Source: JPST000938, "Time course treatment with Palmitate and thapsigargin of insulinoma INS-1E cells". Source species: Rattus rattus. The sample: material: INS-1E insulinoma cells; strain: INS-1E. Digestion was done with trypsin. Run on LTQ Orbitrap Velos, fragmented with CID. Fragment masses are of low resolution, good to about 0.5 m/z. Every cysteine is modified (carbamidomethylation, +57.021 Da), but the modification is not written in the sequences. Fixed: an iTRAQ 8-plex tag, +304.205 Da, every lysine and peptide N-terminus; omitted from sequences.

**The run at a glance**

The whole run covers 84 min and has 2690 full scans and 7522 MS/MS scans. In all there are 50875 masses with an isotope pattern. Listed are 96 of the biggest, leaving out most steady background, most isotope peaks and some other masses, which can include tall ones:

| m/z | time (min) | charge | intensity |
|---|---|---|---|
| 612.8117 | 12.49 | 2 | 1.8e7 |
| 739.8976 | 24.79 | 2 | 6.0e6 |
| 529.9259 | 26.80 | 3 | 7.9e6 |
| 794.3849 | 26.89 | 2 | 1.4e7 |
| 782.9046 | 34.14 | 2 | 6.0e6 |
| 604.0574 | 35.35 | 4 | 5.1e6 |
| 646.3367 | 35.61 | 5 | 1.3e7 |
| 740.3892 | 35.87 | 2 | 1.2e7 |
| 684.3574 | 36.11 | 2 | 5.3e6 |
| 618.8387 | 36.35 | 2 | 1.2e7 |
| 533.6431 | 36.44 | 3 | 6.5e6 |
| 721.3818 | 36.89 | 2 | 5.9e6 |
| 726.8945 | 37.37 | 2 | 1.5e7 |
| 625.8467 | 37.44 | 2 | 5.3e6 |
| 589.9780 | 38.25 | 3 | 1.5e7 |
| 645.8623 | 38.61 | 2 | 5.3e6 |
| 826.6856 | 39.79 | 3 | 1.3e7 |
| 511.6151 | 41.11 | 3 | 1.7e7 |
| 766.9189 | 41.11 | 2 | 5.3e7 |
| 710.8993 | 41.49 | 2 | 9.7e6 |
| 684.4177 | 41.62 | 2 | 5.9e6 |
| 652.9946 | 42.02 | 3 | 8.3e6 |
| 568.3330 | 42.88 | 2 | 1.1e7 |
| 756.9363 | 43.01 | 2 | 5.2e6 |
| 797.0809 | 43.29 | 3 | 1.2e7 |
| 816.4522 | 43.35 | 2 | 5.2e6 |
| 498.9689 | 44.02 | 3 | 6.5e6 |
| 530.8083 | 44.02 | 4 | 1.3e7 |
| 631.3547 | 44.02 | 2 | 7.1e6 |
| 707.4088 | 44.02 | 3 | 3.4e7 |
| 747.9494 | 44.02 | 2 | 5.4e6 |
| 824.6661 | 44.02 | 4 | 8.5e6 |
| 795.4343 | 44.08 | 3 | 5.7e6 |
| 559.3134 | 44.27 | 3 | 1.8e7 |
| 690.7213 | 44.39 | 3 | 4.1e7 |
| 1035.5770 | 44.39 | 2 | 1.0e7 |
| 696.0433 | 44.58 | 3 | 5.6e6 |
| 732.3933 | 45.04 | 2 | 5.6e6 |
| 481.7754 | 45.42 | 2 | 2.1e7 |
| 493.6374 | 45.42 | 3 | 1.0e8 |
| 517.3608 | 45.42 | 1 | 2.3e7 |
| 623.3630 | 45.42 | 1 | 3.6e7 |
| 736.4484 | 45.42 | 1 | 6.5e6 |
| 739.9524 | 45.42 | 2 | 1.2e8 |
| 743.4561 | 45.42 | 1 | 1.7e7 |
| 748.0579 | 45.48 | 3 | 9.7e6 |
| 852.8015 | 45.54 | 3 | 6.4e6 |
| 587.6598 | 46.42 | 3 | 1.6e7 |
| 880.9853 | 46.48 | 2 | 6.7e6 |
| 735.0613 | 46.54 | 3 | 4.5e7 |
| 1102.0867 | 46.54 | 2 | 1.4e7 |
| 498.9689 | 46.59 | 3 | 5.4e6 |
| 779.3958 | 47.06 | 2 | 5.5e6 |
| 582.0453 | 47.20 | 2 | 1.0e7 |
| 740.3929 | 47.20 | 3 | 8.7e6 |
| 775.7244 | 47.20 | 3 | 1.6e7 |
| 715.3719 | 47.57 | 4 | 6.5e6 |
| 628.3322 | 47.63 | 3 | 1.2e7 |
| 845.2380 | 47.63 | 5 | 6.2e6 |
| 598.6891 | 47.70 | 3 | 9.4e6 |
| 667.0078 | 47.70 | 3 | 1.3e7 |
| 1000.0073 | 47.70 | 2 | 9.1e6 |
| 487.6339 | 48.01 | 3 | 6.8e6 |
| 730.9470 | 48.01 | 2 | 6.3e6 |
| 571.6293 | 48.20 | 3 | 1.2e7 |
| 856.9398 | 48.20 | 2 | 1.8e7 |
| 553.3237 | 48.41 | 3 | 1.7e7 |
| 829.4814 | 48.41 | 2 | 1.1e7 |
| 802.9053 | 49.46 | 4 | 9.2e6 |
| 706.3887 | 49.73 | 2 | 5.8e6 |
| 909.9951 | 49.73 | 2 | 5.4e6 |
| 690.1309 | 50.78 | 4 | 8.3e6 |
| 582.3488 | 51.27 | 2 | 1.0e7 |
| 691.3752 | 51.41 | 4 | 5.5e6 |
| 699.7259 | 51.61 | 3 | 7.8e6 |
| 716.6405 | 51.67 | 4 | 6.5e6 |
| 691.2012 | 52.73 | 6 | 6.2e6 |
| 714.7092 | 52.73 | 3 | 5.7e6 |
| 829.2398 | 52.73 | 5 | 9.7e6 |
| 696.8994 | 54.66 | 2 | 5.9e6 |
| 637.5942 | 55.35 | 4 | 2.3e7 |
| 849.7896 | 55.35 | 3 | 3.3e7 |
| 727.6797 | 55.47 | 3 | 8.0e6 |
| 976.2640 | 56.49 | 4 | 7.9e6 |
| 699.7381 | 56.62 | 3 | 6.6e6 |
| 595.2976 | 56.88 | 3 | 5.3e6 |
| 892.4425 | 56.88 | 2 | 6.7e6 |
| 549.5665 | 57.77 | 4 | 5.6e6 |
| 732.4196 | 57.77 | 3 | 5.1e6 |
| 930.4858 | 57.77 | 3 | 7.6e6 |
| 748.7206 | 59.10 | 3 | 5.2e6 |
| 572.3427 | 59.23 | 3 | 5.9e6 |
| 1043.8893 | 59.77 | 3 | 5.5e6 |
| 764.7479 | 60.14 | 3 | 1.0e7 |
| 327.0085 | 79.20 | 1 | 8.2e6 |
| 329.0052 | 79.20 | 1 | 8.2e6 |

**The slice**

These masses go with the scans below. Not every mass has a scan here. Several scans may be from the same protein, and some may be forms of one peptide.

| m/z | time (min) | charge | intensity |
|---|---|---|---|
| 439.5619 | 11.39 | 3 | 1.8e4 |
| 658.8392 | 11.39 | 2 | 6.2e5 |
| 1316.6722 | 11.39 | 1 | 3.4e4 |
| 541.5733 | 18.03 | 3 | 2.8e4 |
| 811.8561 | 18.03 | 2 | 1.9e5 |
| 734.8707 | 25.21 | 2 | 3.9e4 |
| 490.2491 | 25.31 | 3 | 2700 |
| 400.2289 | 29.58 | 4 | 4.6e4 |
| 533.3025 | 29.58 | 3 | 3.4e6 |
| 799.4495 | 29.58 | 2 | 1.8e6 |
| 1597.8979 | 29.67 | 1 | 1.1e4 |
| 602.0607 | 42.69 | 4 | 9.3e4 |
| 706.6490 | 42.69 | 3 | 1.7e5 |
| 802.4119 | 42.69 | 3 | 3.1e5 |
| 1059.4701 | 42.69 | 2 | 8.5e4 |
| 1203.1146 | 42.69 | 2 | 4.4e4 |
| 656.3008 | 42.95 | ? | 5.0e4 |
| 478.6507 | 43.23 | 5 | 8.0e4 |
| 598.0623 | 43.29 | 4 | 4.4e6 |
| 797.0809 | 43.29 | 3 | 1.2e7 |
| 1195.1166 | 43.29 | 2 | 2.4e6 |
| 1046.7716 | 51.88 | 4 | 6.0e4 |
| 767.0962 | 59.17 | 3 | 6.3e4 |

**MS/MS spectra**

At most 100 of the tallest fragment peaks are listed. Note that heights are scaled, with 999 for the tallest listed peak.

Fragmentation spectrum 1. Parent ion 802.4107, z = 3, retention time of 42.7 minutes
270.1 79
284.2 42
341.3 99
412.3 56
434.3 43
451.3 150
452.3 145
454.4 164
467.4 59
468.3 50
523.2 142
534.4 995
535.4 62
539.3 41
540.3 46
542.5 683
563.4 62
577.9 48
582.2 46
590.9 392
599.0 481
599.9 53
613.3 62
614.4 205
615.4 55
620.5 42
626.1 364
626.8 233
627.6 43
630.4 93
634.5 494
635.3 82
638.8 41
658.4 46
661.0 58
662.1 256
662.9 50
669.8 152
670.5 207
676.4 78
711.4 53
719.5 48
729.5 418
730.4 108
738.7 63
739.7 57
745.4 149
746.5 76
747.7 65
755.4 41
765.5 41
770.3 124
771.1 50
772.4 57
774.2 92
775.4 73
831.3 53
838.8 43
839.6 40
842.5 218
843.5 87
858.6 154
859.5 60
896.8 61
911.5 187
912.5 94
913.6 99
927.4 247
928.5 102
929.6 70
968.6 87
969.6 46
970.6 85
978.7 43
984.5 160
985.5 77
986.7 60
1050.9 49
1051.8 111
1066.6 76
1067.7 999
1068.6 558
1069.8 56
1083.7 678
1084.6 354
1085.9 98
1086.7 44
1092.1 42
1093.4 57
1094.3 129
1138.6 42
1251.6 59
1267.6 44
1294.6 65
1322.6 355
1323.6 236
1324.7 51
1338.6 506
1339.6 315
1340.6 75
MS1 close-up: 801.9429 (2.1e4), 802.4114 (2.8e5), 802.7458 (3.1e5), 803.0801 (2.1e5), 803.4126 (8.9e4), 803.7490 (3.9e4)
Annotated peaks:
m/z 434.3: y1-NH3
m/z 451.3: y1
m/z 534.4: y7^2
m/z 539.3: b2
m/z 599.0: b8^2
m/z 614.4: y2
m/z 615.4: y2 M+1
m/z 634.5: b9^2
m/z 669.8: b10^2
m/z 729.5: y3
m/z 730.4: y3 M+1
m/z 842.5: y4
m/z 843.5: y4 M+1
m/z 913.6: y5
m/z 927.4: b5
m/z 928.5: b5 M+1
m/z 970.6: y6
m/z 984.5: b6
m/z 985.5: b6 M+1
m/z 1067.7: y7
m/z 1068.6: y7 M+1
m/z 1138.6: y8
m/z 1267.6: b9
m/z 1338.6: b10
m/z 1339.6: b10 M+1
Top hit: M[Dioxidation]APYQGPDAAPGALDYK
Estimated confidence: very likely
Source protein: Alpha-actinin-4 (Actn4, Q9QXQ0, Rattus norvegicus)

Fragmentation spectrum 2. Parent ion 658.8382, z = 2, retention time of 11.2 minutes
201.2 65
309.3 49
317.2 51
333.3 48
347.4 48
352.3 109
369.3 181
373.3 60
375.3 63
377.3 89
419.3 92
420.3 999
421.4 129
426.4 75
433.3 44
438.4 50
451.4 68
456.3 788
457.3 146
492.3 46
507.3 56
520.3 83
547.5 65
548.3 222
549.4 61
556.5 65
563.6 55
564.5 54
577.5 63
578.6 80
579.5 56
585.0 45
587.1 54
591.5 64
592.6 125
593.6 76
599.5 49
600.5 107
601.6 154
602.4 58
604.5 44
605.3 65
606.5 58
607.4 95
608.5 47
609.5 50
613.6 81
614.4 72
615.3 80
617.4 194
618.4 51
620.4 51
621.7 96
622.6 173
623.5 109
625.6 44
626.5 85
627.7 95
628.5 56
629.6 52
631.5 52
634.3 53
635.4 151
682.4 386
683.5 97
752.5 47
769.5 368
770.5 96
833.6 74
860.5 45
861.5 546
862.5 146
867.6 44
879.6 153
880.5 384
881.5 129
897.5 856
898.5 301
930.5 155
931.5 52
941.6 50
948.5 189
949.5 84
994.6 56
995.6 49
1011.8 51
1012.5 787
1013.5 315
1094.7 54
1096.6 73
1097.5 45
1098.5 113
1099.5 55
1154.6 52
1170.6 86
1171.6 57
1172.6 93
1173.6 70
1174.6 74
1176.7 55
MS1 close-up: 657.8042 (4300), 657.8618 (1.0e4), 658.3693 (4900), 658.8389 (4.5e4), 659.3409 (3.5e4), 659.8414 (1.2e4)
Annotated peaks:
m/z 352.3: y3-NH3
m/z 369.3: y3
m/z 420.3: b1
m/z 421.4: b1 M+1
m/z 438.4: y4-H2O
m/z 456.3: y4
m/z 457.3: y4 M+1
m/z 520.3: a2
m/z 548.3: b2
m/z 549.4: b2 M+1
m/z 607.4: a3
m/z 617.4: b3-H2O
m/z 635.4: b3
m/z 682.4: y6
m/z 683.5: y6 M+1
m/z 752.5: y7-NH3
m/z 769.5: y7
m/z 770.5: y7 M+1
m/z 861.5: b5
m/z 862.5: b5 M+1
m/z 880.5: y8-NH3
m/z 881.5: y8-NH3 M+1
m/z 897.5: y8
m/z 898.5: y8 M+1
m/z 930.5: b6-H2O
m/z 948.5: b6
m/z 949.5: b6 M+1
Top hit: DQSPESPPR
Estimated confidence: near certain
Source protein: Neuroendocrine secretory protein 55 (Gnas, Q792G6, Rattus norvegicus)

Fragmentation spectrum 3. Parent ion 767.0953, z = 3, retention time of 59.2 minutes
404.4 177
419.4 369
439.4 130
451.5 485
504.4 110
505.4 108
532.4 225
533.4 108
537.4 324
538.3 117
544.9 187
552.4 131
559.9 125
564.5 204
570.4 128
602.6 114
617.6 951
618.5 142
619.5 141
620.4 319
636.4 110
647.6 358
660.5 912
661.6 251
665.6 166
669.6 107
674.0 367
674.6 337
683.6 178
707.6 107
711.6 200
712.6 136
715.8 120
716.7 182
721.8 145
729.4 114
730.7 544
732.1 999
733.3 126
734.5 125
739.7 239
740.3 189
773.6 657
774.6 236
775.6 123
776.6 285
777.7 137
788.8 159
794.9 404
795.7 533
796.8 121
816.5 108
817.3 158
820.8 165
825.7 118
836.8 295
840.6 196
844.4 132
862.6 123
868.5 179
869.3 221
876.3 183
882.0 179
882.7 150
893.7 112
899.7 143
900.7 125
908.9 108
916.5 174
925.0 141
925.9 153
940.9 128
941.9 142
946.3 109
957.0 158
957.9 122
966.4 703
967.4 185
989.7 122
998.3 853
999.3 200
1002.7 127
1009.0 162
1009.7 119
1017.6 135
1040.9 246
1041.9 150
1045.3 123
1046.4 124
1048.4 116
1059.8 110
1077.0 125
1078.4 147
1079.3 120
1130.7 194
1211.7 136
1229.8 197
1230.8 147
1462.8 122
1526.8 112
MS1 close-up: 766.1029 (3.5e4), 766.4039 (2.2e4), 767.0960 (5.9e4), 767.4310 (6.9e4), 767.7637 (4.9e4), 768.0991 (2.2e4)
Annotated peaks: -
Top hit: no reliable match

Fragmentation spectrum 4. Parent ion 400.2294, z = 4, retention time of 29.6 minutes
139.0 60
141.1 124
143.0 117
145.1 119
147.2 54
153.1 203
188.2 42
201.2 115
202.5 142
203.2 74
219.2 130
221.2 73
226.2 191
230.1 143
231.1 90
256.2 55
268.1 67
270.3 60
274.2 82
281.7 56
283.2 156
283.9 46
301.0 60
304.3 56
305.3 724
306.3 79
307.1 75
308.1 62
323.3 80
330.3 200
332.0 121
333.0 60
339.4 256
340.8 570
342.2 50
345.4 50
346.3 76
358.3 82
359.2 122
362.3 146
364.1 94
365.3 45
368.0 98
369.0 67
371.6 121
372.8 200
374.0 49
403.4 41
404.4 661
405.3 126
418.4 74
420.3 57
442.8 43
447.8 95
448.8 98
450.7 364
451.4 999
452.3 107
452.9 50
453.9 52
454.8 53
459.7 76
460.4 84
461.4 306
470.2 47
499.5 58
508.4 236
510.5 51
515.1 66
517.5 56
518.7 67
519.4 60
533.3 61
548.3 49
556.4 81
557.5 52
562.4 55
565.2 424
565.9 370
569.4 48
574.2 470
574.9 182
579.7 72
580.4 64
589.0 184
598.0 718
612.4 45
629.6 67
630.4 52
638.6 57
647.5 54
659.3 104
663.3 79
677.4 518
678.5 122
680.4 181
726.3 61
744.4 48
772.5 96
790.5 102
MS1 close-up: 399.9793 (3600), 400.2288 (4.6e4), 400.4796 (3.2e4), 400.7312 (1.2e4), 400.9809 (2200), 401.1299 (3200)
Annotated peaks:
m/z 226.2: y1^2
m/z 283.2: y2^2
m/z 330.3: b4-H2O^2
m/z 339.4: b4^2
m/z 340.8: y3^2
m/z 404.4: b1
m/z 405.3: b1 M+1
m/z 450.7: b6-H2O^2
m/z 451.4: y1
m/z 452.3: y1 M+1
m/z 461.4: y5^2 or b2
m/z 508.4: b7-H2O^2
m/z 562.4: b3
m/z 569.4: y7^2
m/z 574.2: b8^2
m/z 598.0: y8^2
m/z 677.4: b4
m/z 678.5: b4 M+1
m/z 680.4: y3
m/z 772.5: b5-H2O
m/z 790.5: b5
Top hit: VGTDIQDNK
Estimated confidence: near certain
Source protein: Farnesyl pyrophosphate synthase (Fdps, P05369, Rattus norvegicus)

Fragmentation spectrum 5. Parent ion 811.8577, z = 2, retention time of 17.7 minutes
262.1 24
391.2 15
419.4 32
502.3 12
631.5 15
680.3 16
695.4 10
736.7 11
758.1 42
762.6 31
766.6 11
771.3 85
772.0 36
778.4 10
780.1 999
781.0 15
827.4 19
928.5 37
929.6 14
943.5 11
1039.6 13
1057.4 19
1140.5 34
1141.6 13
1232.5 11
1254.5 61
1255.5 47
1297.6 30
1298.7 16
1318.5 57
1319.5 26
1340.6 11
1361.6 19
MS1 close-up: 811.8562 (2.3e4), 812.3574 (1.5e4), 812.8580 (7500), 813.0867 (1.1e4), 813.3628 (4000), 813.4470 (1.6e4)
Annotated peaks:
m/z 262.1: y2
m/z 419.4: b1
m/z 928.5: y7
m/z 929.6: y7 M+1
m/z 943.5: b5
Top hit: NM[Oxidation]ETFCEESR
Estimated confidence: very likely
Source protein: Leucine--tRNA ligase, cytoplasmic (Lars1, Q5PPJ6, Rattus norvegicus)

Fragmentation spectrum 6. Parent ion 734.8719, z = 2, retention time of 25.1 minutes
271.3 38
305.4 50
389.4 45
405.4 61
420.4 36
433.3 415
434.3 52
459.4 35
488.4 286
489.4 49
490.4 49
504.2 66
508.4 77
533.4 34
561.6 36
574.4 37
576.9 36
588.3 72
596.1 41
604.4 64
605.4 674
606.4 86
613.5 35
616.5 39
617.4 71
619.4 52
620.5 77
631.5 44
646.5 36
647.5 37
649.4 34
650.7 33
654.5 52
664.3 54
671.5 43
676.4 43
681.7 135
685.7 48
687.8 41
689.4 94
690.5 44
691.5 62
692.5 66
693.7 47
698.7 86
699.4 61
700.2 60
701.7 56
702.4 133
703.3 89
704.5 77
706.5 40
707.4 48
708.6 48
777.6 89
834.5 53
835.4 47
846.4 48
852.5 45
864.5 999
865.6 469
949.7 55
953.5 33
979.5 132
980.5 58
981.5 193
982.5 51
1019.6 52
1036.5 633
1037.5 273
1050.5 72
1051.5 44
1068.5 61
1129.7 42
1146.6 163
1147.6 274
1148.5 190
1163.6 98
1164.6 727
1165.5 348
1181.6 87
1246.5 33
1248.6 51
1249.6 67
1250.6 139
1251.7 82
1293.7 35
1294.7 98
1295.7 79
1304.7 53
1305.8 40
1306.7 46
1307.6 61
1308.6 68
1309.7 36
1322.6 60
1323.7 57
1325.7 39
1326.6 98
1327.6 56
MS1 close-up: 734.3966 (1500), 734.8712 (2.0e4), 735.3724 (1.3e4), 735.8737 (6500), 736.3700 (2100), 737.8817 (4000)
Annotated peaks:
m/z 271.3: y2-NH3
m/z 405.4: a1
m/z 433.3: b1
m/z 434.3: b1 M+1
m/z 488.4: y4
m/z 489.4: y4 M+1
m/z 588.3: b3-NH3
m/z 605.4: b3
m/z 606.4: b3 M+1
m/z 617.4: y5
m/z 664.3: a4
m/z 692.5: b4
m/z 777.6: y6
m/z 834.5: b5-H2O
m/z 852.5: b5
m/z 864.5: y7
m/z 865.6: y7 M+1
m/z 953.5: a6
m/z 979.5: y8
m/z 980.5: y8 M+1
m/z 981.5: b6
m/z 982.5: b6 M+1
m/z 1036.5: y9
m/z 1037.5: y9 M+1
m/z 1050.5: b7-H2O
m/z 1068.5: b7
m/z 1163.6: b8-H2O
m/z 1164.6: b8-NH3
m/z 1165.5: b8-NH3 M+1
m/z 1181.6: b8
m/z 1294.7: b9
m/z 1295.7: b9 M+1
Top hit: QGDSCESIIR
Estimated confidence: near certain
Source protein: Leucine--tRNA ligase, cytoplasmic (Lars1, Q5PPJ6, Rattus norvegicus)

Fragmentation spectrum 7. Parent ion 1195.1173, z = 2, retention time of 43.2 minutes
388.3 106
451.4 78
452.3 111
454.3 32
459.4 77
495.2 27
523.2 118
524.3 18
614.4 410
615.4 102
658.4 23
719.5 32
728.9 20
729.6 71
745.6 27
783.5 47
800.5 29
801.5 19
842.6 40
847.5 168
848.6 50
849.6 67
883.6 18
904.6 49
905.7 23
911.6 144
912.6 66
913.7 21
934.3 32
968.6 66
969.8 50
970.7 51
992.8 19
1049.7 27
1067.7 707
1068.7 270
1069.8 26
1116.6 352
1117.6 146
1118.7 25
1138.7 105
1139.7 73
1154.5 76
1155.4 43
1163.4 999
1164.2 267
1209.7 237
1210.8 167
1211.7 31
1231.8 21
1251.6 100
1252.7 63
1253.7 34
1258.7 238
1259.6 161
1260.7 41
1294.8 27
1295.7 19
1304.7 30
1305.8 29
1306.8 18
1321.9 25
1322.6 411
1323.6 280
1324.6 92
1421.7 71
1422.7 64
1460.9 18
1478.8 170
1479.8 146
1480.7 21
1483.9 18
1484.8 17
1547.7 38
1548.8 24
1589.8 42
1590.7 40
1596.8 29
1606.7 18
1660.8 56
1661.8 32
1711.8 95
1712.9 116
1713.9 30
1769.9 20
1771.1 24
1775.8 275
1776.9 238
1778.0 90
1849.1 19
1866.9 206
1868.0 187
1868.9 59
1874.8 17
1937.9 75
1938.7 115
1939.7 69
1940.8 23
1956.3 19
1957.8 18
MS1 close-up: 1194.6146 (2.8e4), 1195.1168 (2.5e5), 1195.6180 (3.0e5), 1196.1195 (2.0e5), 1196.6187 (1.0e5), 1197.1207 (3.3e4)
Relative to scan 1, the neutral mass is about 15.99 Da lighter. The peaks in common include that scan's y1, y2, y4, y6, y7 and y8. Moved by the same mass: scan 1's b2 to 523.2, b5 to 911.6, b9 to 1251.6, b10 to 1322.6.
Annotated peaks:
m/z 451.4: y1
m/z 452.3: b1
m/z 495.2: a2
m/z 523.2: b2
m/z 524.3: b2 M+1
m/z 614.4: y2
m/z 615.4: y2 M+1
m/z 783.5: b4
m/z 842.6: y4
m/z 911.6: b5
m/z 912.6: b5 M+1
m/z 970.7: y6
m/z 1067.7: y7
m/z 1068.7: y7 M+1
m/z 1138.7: y8
m/z 1139.7: y8 M+1
m/z 1209.7: y9
m/z 1210.8: y9 M+1
m/z 1251.6: b9
m/z 1252.7: b9 M+1
m/z 1304.7: b10-H2O
m/z 1305.8: b10-H2O M+1
m/z 1322.6: b10
m/z 1323.6: b10 M+1
m/z 1421.7: y11
m/z 1422.7: y11 M+1
m/z 1478.8: y12
m/z 1479.8: y12 M+1
m/z 1547.7: b13
m/z 1548.8: b13 M+1
m/z 1589.8: y13-NH3
m/z 1590.7: y13-NH3 M+1
m/z 1660.8: b14
m/z 1661.8: b14 M+1
m/z 1769.9: y14
m/z 1771.1: y14 M+1
m/z 1775.8: b15
m/z 1776.9: b15 M+1
m/z 1866.9: y15
m/z 1868.0: y15 M+1
m/z 1937.9: y16
Top hit: M[Oxidation]APYQGPDAAPGALDYK
Estimated confidence: near certain
Source protein: Alpha-actinin-4 (Actn4, Q9QXQ0, Rattus norvegicus)

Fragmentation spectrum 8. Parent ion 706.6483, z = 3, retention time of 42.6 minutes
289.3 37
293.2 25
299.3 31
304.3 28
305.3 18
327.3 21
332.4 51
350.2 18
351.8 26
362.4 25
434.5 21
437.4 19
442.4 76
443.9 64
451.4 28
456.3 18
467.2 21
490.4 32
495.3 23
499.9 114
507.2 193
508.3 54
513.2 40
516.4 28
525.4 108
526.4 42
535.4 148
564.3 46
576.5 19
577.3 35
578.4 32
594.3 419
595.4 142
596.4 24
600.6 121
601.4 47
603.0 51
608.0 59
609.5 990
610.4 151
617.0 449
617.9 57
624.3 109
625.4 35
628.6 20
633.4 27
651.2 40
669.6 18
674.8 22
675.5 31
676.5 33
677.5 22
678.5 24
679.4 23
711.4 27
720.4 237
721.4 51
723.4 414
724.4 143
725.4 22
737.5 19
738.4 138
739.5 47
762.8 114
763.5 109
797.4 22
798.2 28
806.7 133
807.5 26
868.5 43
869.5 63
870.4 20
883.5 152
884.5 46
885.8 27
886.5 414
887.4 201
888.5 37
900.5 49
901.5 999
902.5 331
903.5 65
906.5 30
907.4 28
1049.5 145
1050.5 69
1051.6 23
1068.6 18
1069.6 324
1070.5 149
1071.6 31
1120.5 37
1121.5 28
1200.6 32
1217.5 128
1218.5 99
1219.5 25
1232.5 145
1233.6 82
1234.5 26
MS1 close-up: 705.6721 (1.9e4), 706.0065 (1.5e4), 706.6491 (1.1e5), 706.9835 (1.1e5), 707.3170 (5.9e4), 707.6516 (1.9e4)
Annotated peaks:
m/z 289.3: y2
m/z 499.9: b7^2
m/z 507.2: y3
m/z 508.3: y3 M+1
m/z 525.4: y7^2
m/z 535.4: b8^2
m/z 564.3: b3
m/z 577.3: y4-NH3
m/z 594.3: y4
m/z 595.4: y4 M+1
m/z 609.5: y9^2
m/z 617.0: b9^2
m/z 633.4: b4-H2O
m/z 720.4: b5-H2O
m/z 721.4: b5-H2O M+1
m/z 723.4: y5
m/z 724.4: y5 M+1
m/z 738.4: b5
m/z 739.5: b5 M+1
m/z 762.8: b11^2
m/z 806.7: b12^2
m/z 883.5: b6-H2O
m/z 884.5: b6-H2O M+1
m/z 886.5: y6
m/z 887.4: y6 M+1
m/z 901.5: b6
m/z 902.5: b6 M+1
m/z 1049.5: y7
m/z 1050.5: y7 M+1
m/z 1069.6: b8
m/z 1070.5: b8 M+1
m/z 1120.5: y8
m/z 1121.5: y8 M+1
m/z 1217.5: y9
m/z 1218.5: y9 M+1
m/z 1232.5: b9
m/z 1233.6: b9 M+1
Top hit: GSDSSYPAYYESW[Dioxidation]NR
Estimated confidence: very likely
Source protein: [histone H3]-lysine(4) N-methyltransferase (Setd1a, A0A0G2K6T6, Rattus norvegicus)

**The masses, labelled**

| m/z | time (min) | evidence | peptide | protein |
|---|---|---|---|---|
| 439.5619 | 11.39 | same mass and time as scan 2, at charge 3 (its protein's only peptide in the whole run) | DQSPESPPR | Gnas (rests on one peptide) |
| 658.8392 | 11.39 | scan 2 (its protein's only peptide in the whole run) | DQSPESPPR | Gnas (rests on one peptide) |
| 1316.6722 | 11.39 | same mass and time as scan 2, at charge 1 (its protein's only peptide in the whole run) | DQSPESPPR | Gnas (rests on one peptide) |
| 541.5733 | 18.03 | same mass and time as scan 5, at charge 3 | NM[Oxidation]ETFCEESR | Lars1 |
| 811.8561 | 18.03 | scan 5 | NM[Oxidation]ETFCEESR | Lars1 |
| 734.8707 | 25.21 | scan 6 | QGDSCESIIR | Lars1 |
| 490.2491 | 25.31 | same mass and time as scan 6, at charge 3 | QGDSCESIIR | Lars1 |
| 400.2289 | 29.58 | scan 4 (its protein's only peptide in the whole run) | VGTDIQDNK | Fdps (rests on one peptide) |
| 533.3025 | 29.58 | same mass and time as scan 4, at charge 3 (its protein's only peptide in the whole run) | VGTDIQDNK | Fdps (rests on one peptide) |
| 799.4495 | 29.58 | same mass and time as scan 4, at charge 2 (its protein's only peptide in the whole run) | VGTDIQDNK | Fdps (rests on one peptide) |
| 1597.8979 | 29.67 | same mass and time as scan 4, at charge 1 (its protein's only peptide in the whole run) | VGTDIQDNK | Fdps (rests on one peptide) |
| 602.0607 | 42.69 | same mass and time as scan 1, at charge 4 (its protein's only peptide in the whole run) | M[Dioxidation]APYQGPDAAPGALDYK | Actn4 (rests on one peptide) |
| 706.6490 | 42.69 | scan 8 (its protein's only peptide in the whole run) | GSDSSYPAYYESW[Dioxidation]NR | Setd1a (rests on one peptide) |
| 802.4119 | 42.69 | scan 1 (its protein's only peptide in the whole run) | M[Dioxidation]APYQGPDAAPGALDYK | Actn4 (rests on one peptide) |
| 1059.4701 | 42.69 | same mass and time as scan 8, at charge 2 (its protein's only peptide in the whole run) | GSDSSYPAYYESW[Dioxidation]NR | Setd1a (rests on one peptide) |
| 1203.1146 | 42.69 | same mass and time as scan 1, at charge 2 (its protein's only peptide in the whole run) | M[Dioxidation]APYQGPDAAPGALDYK | Actn4 (rests on one peptide) |
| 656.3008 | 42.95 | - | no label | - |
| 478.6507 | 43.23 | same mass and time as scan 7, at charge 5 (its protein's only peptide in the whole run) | M[Oxidation]APYQGPDAAPGALDYK | Actn4 (rests on one peptide) |
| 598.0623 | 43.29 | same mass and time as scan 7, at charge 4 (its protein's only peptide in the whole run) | M[Oxidation]APYQGPDAAPGALDYK | Actn4 (rests on one peptide) |
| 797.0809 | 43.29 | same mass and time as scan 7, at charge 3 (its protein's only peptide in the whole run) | M[Oxidation]APYQGPDAAPGALDYK | Actn4 (rests on one peptide) |
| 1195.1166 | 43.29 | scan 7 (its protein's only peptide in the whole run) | M[Oxidation]APYQGPDAAPGALDYK | Actn4 (rests on one peptide) |
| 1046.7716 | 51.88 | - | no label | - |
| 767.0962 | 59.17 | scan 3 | no label | - |

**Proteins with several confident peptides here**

- Scans 5 and 6: 2 peptides of Leucine--tRNA ligase, cytoplasmic (Lars1, Q5PPJ6, Rattus norvegicus). These scans cover residues 551-560 and 1091-1100 of its 1178 residues.